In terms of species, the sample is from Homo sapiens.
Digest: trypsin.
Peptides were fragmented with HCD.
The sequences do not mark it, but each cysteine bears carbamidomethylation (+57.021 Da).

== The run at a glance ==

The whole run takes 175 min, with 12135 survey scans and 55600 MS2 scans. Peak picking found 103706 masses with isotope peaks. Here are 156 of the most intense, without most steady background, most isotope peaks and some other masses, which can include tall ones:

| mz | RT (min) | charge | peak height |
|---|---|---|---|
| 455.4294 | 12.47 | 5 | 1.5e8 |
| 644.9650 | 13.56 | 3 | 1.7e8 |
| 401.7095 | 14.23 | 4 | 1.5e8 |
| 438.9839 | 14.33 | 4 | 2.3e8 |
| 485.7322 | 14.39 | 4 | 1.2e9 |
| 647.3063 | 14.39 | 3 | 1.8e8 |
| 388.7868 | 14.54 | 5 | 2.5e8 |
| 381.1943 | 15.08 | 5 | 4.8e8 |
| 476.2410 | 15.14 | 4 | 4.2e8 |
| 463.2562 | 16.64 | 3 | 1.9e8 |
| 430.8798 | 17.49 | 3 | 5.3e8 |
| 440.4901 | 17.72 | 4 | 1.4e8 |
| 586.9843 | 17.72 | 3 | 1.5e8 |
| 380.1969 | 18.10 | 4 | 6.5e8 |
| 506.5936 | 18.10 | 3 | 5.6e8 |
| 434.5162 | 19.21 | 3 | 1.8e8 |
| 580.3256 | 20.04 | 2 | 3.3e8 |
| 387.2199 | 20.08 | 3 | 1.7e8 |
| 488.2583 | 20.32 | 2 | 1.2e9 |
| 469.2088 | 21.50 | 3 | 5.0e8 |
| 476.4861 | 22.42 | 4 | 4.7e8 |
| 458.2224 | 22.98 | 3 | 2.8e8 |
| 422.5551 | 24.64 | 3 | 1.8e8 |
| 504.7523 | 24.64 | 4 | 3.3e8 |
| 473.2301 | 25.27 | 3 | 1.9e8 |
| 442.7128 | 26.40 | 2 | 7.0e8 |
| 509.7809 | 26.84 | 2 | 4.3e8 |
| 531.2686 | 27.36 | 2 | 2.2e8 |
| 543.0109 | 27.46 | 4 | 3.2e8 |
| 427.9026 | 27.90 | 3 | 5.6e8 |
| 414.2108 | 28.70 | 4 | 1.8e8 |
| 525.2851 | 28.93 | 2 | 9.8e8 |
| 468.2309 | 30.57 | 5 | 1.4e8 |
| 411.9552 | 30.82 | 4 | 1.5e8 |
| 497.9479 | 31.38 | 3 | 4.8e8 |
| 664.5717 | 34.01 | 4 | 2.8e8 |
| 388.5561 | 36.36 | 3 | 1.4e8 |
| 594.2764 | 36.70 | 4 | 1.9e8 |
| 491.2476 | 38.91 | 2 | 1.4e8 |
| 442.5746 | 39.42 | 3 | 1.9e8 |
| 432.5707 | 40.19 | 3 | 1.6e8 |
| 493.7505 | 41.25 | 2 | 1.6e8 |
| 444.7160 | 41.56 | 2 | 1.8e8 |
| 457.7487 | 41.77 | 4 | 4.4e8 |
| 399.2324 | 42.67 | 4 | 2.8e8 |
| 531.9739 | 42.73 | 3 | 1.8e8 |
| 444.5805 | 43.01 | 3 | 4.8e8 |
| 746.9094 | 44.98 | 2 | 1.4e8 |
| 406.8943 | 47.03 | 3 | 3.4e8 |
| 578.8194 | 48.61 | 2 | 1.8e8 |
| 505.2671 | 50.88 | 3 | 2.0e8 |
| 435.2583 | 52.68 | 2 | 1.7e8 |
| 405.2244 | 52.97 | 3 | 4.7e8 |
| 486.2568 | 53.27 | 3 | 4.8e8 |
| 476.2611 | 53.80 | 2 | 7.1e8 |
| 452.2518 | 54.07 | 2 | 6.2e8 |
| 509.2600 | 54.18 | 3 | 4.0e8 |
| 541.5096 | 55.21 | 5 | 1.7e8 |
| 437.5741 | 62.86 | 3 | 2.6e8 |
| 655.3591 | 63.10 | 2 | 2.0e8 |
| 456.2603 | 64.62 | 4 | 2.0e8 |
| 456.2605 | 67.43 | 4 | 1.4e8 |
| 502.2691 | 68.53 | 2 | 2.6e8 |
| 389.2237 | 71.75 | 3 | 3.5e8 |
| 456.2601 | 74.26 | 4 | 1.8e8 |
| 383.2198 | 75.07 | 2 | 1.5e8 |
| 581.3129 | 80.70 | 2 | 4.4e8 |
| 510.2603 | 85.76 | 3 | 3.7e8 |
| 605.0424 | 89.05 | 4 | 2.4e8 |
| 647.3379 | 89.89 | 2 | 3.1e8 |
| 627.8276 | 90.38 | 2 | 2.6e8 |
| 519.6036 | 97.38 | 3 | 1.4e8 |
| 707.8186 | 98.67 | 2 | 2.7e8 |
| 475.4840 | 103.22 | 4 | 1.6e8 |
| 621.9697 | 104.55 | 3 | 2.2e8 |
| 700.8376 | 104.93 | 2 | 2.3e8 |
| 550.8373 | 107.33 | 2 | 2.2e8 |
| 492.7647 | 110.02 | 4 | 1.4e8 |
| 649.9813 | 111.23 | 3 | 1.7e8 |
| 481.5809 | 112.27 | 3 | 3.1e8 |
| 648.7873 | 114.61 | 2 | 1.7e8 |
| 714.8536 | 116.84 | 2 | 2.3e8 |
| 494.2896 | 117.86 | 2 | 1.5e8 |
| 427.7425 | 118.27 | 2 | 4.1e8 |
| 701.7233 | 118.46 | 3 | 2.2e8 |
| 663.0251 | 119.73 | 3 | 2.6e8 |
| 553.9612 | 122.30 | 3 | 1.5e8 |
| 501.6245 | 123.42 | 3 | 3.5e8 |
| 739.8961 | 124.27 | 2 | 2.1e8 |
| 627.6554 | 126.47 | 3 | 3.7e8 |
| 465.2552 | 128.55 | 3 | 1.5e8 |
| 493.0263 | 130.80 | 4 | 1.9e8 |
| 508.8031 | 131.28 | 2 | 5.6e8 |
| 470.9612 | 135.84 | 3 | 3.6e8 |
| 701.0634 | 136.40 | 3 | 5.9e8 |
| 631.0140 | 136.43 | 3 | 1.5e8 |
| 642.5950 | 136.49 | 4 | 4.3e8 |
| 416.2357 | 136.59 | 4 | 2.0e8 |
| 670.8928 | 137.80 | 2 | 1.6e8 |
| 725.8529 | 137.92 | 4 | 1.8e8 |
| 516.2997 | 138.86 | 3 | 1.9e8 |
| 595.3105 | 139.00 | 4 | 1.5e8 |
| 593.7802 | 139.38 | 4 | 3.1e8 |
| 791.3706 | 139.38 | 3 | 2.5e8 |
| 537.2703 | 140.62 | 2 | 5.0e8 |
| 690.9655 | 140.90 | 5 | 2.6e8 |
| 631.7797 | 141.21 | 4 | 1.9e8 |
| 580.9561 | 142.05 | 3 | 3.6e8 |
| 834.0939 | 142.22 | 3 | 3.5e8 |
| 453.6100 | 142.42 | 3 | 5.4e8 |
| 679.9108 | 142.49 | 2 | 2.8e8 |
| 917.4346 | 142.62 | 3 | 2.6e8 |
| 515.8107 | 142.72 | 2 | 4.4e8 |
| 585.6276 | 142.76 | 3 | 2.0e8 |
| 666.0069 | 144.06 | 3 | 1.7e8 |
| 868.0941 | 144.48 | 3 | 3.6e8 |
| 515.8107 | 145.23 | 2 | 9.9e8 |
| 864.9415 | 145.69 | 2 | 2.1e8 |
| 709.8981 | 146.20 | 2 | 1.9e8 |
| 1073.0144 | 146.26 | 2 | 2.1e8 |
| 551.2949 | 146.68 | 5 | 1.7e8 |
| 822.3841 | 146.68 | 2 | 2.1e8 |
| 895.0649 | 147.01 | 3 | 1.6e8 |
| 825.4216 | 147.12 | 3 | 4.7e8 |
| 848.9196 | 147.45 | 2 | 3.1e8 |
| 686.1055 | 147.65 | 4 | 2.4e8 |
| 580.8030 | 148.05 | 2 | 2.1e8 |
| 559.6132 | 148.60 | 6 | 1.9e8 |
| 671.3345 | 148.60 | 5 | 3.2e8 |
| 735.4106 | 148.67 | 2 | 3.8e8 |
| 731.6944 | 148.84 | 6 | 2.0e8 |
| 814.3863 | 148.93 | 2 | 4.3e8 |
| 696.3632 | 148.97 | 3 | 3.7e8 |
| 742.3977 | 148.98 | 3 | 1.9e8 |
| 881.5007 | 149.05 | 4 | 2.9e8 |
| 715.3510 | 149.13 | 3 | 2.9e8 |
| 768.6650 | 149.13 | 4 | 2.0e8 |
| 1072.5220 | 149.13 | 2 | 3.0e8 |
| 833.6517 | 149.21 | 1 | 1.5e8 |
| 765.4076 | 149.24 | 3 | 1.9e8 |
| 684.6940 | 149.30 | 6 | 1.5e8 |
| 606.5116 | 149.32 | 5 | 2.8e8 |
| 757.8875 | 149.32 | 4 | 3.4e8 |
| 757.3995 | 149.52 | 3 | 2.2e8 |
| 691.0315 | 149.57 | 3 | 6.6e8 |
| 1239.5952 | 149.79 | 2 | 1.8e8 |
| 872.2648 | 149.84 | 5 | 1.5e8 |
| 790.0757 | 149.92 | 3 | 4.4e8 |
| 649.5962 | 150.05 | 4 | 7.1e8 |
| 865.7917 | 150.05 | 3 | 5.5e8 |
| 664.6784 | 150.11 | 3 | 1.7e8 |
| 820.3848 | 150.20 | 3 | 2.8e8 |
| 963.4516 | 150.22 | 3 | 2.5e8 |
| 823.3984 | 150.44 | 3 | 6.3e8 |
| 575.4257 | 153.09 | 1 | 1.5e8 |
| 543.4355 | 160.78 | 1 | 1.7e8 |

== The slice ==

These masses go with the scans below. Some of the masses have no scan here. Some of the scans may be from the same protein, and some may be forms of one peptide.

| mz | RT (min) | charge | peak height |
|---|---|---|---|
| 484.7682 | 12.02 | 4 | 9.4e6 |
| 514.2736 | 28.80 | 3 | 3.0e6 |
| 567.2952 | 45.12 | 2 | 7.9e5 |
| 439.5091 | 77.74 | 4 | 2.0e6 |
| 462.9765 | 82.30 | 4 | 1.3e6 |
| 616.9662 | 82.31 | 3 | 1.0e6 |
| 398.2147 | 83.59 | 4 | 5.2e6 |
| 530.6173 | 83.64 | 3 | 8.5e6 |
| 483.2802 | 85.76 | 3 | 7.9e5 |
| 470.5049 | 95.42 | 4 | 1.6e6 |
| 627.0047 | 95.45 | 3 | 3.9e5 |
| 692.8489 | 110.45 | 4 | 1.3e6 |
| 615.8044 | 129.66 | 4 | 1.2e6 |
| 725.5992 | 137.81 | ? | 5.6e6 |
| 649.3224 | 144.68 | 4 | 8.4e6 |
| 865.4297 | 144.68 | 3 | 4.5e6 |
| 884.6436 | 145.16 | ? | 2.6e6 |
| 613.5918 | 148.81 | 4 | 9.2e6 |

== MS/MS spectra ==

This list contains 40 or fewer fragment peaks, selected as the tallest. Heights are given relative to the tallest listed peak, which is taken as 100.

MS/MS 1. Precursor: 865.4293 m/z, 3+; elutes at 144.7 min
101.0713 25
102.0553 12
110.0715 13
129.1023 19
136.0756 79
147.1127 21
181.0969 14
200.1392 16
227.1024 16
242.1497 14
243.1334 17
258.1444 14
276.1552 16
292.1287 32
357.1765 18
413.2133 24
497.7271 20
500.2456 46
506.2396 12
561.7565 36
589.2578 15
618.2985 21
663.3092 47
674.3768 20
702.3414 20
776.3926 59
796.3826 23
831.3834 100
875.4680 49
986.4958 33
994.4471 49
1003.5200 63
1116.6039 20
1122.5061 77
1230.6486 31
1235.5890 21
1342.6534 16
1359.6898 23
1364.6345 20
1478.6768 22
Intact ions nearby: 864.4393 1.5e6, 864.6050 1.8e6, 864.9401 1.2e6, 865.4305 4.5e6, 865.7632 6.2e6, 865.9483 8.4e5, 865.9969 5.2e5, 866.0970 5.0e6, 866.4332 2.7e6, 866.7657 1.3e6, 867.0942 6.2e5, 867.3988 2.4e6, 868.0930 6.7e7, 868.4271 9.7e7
Labelled peaks:
- imm(Q), 101.0713
- imm(E), 102.0553
- imm(H), 110.0715
- y1-H2O, 129.1023
- imm(Y), 136.0756
- y1, 147.1127
- int QL, 242.1497
- int LE, 243.1334
- y2-H2O, 258.1444
- y2, 276.1552
- int YQ, 292.1287
- int LEN, 357.1765
- y3, 413.2133
- b8 2+, 497.7271
- y4, 500.2456
- b9 2+, 561.7565
- b5, 589.2578
- b10 2+, 618.2985
- y5, 663.3092
- b6, 702.3414
- y6, 776.3926
- b13 2+, 796.3826
- b7, 831.3834
- y7, 875.4680
- y8-NH3, 986.4958
- b8, 994.4471
- y8, 1003.5200
- y9, 1116.6039
- b9, 1122.5061
- y10, 1230.6486
- b10, 1235.5890
- y11-NH3, 1342.6534
- y11, 1359.6898
- b11, 1364.6345
- b12, 1478.6768
Proposed peptides:
- TERSDLEYQLENIQVLYSHEK, probability 0.99

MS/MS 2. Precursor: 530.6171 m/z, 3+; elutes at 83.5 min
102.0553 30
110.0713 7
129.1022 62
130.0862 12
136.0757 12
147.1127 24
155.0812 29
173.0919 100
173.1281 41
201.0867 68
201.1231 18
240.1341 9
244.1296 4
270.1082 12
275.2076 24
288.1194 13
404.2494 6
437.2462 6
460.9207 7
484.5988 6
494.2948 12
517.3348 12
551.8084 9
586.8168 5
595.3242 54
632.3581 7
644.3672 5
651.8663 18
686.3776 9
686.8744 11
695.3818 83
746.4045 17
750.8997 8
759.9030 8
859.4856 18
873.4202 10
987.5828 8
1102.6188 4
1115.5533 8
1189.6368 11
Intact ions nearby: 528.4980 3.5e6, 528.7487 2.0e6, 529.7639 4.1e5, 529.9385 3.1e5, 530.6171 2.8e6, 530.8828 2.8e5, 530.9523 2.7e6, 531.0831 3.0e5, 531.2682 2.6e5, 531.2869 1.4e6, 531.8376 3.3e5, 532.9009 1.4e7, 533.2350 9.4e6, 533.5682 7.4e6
Labelled peaks:
- imm(E), 102.0553
- y1-H2O, 129.1022
- y1-NH3, 130.0862
- y1, 147.1127
- a2, 173.0919
- int SL-CO, 173.1281
- b2, 201.0867
- int SL, 201.1231
- int DK, 244.1296
- b3-H2O, 270.1082
- y2, 275.2076
- b3, 288.1194
- y3, 404.2494
- y8 2+, 494.2948
- y4, 517.3348
- y9 2+, 551.8084
- y10-NH3 2+, 586.8168
- y10 2+, 595.3242
- y5, 632.3581
- y11 2+, 651.8663
- y12-H2O 2+, 686.3776
- y12-NH3 2+, 686.8744
- y12 2+, 695.3818
- y6, 746.4045
- y13-H2O 2+, 750.8997
- y13 2+, 759.9030
- y7, 859.4856
- y8, 987.5828
- y9, 1102.6188
- y10, 1189.6368
Proposed peptides:
- AESLSDKLNDLEKK, probability 0.99

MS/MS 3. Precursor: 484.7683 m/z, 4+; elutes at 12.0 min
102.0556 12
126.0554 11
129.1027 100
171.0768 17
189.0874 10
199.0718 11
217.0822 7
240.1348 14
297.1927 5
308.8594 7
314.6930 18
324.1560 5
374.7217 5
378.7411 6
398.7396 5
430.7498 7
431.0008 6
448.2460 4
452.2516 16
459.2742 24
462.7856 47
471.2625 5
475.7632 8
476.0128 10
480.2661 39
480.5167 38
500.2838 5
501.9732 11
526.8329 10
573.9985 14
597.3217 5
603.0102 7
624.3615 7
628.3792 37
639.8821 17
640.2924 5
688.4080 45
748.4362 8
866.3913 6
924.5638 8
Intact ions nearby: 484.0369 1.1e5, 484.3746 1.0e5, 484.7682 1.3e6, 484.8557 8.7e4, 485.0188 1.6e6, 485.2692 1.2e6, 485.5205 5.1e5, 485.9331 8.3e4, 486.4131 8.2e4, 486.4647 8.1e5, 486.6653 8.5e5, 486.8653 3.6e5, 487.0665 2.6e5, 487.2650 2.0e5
Labelled peaks:
- a1, 102.0556
- y1-H2O, 129.1027
- a2, 189.0874
- b2-H2O, 199.0718
- b2, 217.0822
- int KPA, 297.1927
- y8 3+, 308.8594
- y5 2+, 314.6930
- int PPE, 324.1560
- y6 2+, 378.7411
- y15 4+, 430.7498
- y15 4+ 13C, 431.0008
- int EKPP, 452.2516
- y12 3+, 459.2742
- y8 2+, 462.7856
- p-H2O 4+, 480.2661
- p-NH3 4+, 480.5167
- y13 3+, 501.9732
- y9 2+, 526.8329
- y15 3+, 573.9985
- b16 3+, 597.3217
- y16 3+, 603.0102
- y5, 628.3792
- y11 2+, 639.8821
- b6-H2O, 640.2924
- y12 2+, 688.4080
- b8-H2O, 866.3913
- y8, 924.5638
Proposed peptides:
- ESSEKPPEKPAKPERVK, probability 0.99

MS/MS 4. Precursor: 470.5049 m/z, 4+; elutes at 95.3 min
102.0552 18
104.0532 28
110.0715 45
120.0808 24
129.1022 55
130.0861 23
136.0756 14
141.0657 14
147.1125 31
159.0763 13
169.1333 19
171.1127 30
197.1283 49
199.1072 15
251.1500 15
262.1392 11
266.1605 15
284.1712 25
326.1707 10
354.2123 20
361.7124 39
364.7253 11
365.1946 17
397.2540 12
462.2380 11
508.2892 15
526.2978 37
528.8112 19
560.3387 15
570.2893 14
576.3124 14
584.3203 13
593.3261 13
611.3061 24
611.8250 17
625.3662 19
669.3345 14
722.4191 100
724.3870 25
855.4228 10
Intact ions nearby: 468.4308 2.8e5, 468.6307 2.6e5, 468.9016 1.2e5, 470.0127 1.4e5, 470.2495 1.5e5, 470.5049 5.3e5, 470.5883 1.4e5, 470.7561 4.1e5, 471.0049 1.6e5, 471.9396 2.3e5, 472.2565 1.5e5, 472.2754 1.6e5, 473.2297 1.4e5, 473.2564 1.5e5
Labelled peaks:
- imm(E), 102.0552
- imm(M), 104.0532
- imm(H), 110.0715
- y1-H2O, 129.1022
- y1-NH3, 130.0861
- y1, 147.1125
- int PV-CO, 169.1333
- int PT-CO, 171.1127
- int PV, 197.1283
- int PT, 199.1072
- int LH, 251.1500
- y2-H2O, 266.1605
- y2, 284.1712
- int PVE, 326.1707
- y6 2+, 361.7124
- y3, 397.2540
- y4-H2O, 508.2892
- y4, 526.2978
- b10-H2O 2+, 570.2893
- int PVELH, 576.3124
- y15 3+, 584.3203
- b5-NH3, 611.3061
- y5, 625.3662
- y6, 722.4191
- b6-NH3, 724.3870
- b7-NH3, 855.4228
Proposed peptides:
- QEIKEIMSPTPVELHK, probability 0.90

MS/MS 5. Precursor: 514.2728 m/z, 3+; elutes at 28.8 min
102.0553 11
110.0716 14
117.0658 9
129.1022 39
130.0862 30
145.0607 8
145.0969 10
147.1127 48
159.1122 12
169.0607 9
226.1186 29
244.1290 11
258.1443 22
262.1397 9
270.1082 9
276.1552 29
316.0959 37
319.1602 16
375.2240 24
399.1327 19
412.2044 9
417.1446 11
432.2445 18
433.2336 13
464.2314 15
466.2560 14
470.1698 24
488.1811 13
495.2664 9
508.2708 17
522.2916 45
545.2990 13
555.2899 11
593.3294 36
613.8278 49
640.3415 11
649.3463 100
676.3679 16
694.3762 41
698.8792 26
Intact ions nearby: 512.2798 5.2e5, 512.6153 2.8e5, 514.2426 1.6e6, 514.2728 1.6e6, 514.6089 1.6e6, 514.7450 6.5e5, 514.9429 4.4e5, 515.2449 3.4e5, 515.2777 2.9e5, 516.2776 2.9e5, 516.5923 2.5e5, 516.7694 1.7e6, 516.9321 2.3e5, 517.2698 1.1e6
Labelled peaks:
- imm(E), 102.0553
- imm(H), 110.0716
- a2, 117.0658
- y1-H2O, 129.1022
- y1-NH3, 130.0862
- b2, 145.0607
- y1, 147.1127
- b3-H2O, 226.1186
- b3, 244.1290
- int SVA, 258.1443
- y2, 262.1397
- y3, 319.1602
- y4, 432.2445
- y12 3+, 433.2336
- y13 3+, 466.2560
- y14 3+, 495.2664
- p-H2O 3+, 508.2708
- y10 2+, 545.2990
- b11 2+, 555.2899
- y11 2+, 613.8278
- b13 2+, 640.3415
- y12 2+, 649.3463
- y13 2+, 698.8792
Proposed peptides:
- GSVAHRTGTLELGDK, probability 0.99
Looks chimeric with: EGM[Oxidation]TAFVEK (2+, m/z 514.24): y2 276.1552, y3 375.2240, y4 522.2916, y5 593.3294, y6 694.3762

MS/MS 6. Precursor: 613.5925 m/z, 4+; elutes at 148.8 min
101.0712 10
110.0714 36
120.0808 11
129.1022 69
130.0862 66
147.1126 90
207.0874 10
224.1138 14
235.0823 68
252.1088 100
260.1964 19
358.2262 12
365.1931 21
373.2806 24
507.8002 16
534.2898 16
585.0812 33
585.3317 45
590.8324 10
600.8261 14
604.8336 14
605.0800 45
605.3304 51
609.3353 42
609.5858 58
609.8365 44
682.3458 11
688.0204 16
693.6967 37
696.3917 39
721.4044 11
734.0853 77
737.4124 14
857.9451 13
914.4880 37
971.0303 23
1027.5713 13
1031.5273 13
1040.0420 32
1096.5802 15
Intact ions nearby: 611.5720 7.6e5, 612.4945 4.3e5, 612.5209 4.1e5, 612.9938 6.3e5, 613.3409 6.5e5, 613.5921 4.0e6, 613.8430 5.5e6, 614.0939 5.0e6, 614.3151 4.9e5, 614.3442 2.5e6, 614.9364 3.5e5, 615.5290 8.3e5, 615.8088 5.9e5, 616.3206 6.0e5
Labelled peaks:
- imm(Q), 101.0712
- imm(H), 110.0714
- imm(F), 120.0808
- y1-H2O, 129.1022
- y1-NH3, 130.0862
- y1, 147.1126
- a2, 224.1138
- b2-NH3, 235.0823
- b2, 252.1088
- y2, 260.1964
- y6 2+, 358.2262
- b3, 365.1931
- y3, 373.2806
- y9 2+, 507.8002
- b9 2+, 534.2898
- y20 4+, 585.0812
- y20 4+ 13C, 585.3317
- b10 2+, 590.8324
- p-NH3 4+, 609.3353
- p-NH3 4+ 13C, 609.5858
- p-NH3 4+ 13C2, 609.8365
- b18 3+, 693.6967
- y18 3+, 696.3917
- y13 2+, 721.4044
- y19 3+, 734.0853
- b18-NH3 2+, 1031.5273
- b18 2+, 1040.0420
- b19 2+, 1096.5802
Proposed peptides:
- NHIFRLTQGLQEALDRADLLK, probability 0.99

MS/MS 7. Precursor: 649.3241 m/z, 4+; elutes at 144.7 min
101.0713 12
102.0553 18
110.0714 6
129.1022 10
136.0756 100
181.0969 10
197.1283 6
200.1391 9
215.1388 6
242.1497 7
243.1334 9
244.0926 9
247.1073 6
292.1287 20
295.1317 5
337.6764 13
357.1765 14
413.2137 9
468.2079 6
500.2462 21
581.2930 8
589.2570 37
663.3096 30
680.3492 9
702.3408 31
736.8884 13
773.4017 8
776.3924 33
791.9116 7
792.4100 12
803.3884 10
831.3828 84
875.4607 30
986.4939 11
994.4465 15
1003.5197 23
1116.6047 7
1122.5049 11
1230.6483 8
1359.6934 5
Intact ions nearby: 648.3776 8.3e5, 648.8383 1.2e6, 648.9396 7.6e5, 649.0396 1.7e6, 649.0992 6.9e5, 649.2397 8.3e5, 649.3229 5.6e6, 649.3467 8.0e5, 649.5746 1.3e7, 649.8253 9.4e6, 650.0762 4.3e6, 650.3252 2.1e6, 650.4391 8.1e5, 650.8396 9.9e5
The same neutral mass as scan 1, at another charge and at about the same time. Shared peaks include scan 1's y4, y5, y6, y7, y8, y9, y10 and y11.
Labelled peaks:
- imm(Q), 101.0713
- imm(E), 102.0553
- imm(H), 110.0714
- y1-H2O, 129.1022
- imm(Y), 136.0756
- int LE-CO, 215.1388
- int QL, 242.1497
- int LE, 243.1334
- int EN, 244.0926
- int YQ, 292.1287
- b5 2+, 295.1317
- int LEN, 357.1765
- y3, 413.2137
- y4, 500.2462
- b5, 589.2570
- y5, 663.3096
- y11 2+, 680.3492
- b6, 702.3408
- y12 2+, 736.8884
- y6, 776.3924
- y13-H2O 2+, 791.9116
- y13-NH3 2+, 792.4100
- a7, 803.3884
- b7, 831.3828
- y7, 875.4607
- y8-NH3, 986.4939
- b8, 994.4465
- y8, 1003.5197
- y9, 1116.6047
- b9, 1122.5049
- y10, 1230.6483
- y11, 1359.6934
Proposed peptides:
- TERSDLEYQLENIQVLYSHEK, probability 0.99

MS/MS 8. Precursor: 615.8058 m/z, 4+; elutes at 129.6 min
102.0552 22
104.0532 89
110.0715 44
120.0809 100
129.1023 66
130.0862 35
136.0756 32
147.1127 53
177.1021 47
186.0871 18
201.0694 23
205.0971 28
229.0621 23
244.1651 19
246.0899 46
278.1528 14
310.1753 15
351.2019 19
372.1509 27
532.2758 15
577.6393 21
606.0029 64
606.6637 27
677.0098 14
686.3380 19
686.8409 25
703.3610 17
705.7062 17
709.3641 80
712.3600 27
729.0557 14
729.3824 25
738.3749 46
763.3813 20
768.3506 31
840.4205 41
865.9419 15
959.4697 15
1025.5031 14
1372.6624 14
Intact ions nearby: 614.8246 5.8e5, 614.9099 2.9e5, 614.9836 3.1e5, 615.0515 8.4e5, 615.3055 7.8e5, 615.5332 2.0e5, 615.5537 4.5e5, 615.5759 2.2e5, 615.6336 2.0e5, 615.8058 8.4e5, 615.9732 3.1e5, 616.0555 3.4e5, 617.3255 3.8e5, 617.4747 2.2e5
Labelled peaks:
- imm(E), 102.0552
- imm(M), 104.0532
- imm(H), 110.0715
- y1-H2O, 129.1023
- y1-NH3, 130.0862
- y1, 147.1127
- b2-NH3, 229.0621
- b2, 246.0899
- y2, 278.1528
- y12 2+, 686.3380
- y12 2+ 13C, 686.8409
- y6, 763.3813
Proposed peptides:
- MNSPGLQTKEPSSSLHLEGWMK at M+3, probability 0.60

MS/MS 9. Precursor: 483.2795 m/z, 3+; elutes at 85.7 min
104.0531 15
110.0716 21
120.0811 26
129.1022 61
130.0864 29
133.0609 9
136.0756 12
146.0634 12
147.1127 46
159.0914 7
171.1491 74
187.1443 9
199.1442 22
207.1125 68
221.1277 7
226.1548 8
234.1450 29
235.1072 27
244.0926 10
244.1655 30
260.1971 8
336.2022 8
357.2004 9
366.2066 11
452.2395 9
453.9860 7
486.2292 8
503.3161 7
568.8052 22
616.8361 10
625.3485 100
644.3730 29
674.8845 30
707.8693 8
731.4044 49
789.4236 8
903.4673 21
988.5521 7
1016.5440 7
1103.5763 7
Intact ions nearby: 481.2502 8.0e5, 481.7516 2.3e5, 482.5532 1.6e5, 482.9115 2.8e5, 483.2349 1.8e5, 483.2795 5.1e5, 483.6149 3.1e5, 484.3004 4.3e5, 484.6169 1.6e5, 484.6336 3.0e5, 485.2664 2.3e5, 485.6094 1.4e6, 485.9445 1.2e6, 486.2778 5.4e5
Labelled peaks:
- y1-H2O, 129.1022
- y1-NH3, 130.0864
- imm(Y), 136.0756
- y1, 147.1127
- a2, 171.1491
- b2, 199.1442
- y2, 234.1450
- int NE, 244.0926
- y9 2+, 568.8052
- y10-NH3 2+, 616.8361
- y10 2+, 625.3485
- y11 2+, 674.8845
Proposed peptides:
- VVILRYNENLSK, probability 0.90

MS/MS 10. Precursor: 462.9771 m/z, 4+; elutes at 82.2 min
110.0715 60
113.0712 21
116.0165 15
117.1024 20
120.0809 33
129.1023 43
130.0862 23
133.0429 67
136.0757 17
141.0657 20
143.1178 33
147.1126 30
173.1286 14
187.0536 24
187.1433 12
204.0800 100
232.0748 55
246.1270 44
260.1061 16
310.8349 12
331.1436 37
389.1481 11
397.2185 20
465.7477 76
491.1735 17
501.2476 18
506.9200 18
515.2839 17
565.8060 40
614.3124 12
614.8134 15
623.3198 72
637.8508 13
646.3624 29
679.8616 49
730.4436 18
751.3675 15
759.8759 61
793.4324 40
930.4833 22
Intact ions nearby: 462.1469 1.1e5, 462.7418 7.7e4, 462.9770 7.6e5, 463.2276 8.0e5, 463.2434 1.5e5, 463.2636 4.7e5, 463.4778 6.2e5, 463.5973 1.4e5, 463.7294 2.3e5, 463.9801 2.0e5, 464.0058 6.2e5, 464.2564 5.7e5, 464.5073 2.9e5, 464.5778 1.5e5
Labelled peaks:
- imm(H), 110.0715
- imm(F), 120.0809
- y1-H2O, 129.1023
- y1-NH3, 130.0862
- a1, 133.0429
- y1, 147.1126
- a2, 204.0800
- b2, 232.0748
- int VC, 260.1061
- y8 3+, 310.8349
- b3, 331.1436
- int CLD, 389.1481
- y7 2+, 397.2185
- y8 2+, 465.7477
- b4, 491.1735
- y13 3+, 506.9200
- y9 2+, 515.2839
- y10 2+, 565.8060
- y11-H2O 2+, 614.3124
- y11-H2O 2+ 13C, 614.8134
- y11 2+, 623.3198
- y6, 646.3624
- y12 2+, 679.8616
- y13-NH3 2+, 751.3675
- y13 2+, 759.8759
- y7, 793.4324
- y8, 930.4833
Proposed peptides:
- CAVCLDTVHFGRQASK, probability 0.99

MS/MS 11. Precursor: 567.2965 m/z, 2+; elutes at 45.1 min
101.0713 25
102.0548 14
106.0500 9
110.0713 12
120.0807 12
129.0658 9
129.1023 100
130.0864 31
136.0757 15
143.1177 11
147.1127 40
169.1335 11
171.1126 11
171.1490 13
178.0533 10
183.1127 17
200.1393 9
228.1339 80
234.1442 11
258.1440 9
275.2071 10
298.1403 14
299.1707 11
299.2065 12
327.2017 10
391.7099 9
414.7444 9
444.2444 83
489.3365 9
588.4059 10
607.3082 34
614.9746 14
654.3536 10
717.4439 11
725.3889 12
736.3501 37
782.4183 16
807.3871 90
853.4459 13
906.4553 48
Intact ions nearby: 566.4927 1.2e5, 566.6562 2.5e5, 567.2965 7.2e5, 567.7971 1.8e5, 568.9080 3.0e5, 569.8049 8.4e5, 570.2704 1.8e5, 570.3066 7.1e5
Labelled peaks:
- a2, 101.0713
- imm(E), 102.0548
- b2, 129.0658
- y1-H2O, 129.1023
- y1-NH3, 130.0864
- imm(Y), 136.0757
- int VA-CO, 143.1177
- y1, 147.1127
- int VA, 171.1126
- a3, 200.1393
- b3, 228.1339
- y2-H2O, 258.1440
- int PAE, 298.1403
- a4, 299.2065
- b4, 327.2017
- y4, 444.2444
- y5, 607.3082
- y6, 736.3501
- y7, 807.3871
- y8, 906.4553
Proposed peptides:
- AGVVAEYPAEK, probability 0.99

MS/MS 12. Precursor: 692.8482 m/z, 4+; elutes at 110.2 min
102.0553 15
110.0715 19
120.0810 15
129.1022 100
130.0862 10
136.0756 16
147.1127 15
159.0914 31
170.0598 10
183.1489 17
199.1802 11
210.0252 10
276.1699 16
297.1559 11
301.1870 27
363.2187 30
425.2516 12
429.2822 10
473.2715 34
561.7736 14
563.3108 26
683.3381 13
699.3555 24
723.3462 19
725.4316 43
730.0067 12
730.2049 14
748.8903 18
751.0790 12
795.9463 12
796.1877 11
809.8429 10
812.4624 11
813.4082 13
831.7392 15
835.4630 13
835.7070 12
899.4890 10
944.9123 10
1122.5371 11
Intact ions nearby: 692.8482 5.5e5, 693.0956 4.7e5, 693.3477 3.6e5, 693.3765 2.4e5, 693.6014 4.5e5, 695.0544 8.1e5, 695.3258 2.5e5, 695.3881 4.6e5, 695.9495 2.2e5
Labelled peaks:
- imm(E), 102.0553
- imm(H), 110.0715
- imm(F), 120.0810
- y1-H2O, 129.1022
- y1-NH3, 130.0862
- y1, 147.1127
- b2, 276.1699
- int PAQ, 297.1559
- y3, 301.1870
- y7 2+, 363.2187
- int PAQK, 425.2516
- y4, 429.2822
- b13 2+, 699.3555
- y7, 725.4316
- b14 2+, 748.8903
- y8, 812.4624
- b15 2+, 813.4082
- y24 3+, 831.7392
- y9, 899.4890
Proposed peptides:
- KFPISSHLSDLGDVEEDSSPAQKPGK, probability 0.90

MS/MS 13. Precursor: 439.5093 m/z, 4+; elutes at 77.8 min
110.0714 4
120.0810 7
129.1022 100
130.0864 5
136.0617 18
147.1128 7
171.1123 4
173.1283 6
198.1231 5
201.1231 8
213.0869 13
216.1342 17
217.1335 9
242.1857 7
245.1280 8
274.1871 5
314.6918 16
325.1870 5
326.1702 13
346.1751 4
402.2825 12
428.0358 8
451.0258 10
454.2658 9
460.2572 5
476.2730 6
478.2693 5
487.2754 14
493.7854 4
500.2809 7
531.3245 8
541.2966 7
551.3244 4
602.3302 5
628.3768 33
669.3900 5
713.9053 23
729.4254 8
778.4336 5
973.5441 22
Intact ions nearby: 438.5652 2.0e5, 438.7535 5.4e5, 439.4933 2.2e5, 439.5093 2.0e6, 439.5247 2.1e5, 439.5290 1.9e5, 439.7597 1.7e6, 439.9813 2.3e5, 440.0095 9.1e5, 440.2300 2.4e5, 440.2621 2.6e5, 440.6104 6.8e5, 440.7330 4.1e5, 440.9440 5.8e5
Labelled peaks:
- imm(F), 120.0810
- y1-H2O, 129.1022
- y1-NH3, 130.0864
- y1, 147.1128
- a2, 173.1283
- int SK-H2O, 198.1231
- b2, 201.1231
- int PD, 213.0869
- int SK, 216.1342
- int PF-CO, 217.1335
- int LK, 242.1857
- int PF, 245.1280
- y5 2+, 314.6918
- y8 3+, 325.1870
- int PDL, 326.1702
- int PFT, 346.1751
- y3, 402.2825
- int KPDL, 454.2658
- y12 3+, 476.2730
- y8-H2O 2+, 478.2693
- y8 2+, 487.2754
- y4, 531.3245
- b5, 541.2966
- y9 2+, 551.3244
- y5, 628.3768
- y12 2+, 713.9053
- y6, 729.4254
- y8, 973.5441
Proposed peptides:
- ISKPDLKPFTPEVRK, probability 0.99

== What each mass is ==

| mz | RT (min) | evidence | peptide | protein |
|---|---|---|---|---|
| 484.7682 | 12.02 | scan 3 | ESSEKPPEKPAKPERVK | MAP1A |
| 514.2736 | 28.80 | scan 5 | GSVAHRTGTLELGDK | GRIP1 |
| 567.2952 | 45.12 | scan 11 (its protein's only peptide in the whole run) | AGVVAEYPAEK | RGS12 (rests on one peptide) |
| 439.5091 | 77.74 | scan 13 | ISKPDLKPFTPEVRK | MAP1A |
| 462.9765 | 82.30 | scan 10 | CAVCLDTVHFGRQASK | CIT |
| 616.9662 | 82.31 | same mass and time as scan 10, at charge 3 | CAVCLDTVHFGRQASK | CIT |
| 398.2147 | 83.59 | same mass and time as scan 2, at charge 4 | AESLSDKLNDLEKK | CIT |
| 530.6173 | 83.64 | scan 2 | AESLSDKLNDLEKK | CIT |
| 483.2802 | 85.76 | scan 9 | VVILRYNENLSK | CIT |
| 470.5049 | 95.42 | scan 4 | QEIKEIMSPTPVELHK | GRIP1 |
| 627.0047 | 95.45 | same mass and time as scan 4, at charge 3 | QEIKEIMSPTPVELHK | GRIP1 |
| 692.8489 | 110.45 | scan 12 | KFPISSHLSDLGDVEEDSSPAQKPGK | GRIP1 |
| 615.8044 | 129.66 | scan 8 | MNSPGLQTKEPSSSLHLEGWMK at M+3 (uncertain) | CIT, if the peptide is right |
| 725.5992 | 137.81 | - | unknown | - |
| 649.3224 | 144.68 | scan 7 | TERSDLEYQLENIQVLYSHEK | CIT |
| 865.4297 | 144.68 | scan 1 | TERSDLEYQLENIQVLYSHEK | CIT |
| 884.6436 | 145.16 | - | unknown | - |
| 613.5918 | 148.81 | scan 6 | NHIFRLTQGLQEALDRADLLK | CIT |

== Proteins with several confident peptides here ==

- Scans 1, 2, 6, 7, 9 and 10: 5 peptides of Citron Rho-interacting kinase (CIT, O14578). These scans cover residues 1114-1127, 1168-1209, 1376-1391 and 1710-1721 of its 2027 residues. Scan 8 may belong here too.
- Scans 3 and 13: 2 peptides of Microtubule-associated protein 1A (MAP1A, P78559). These scans cover residues 365-381 and 459-473 of its 2803 residues.
- Scans 4, 5 and 12: 3 peptides of Glutamate receptor-interacting protein 1 (GRIP1, Q9Y3R0). These scans cover residues 608-622, 765-790 and 989-1004 of its 1128 residues.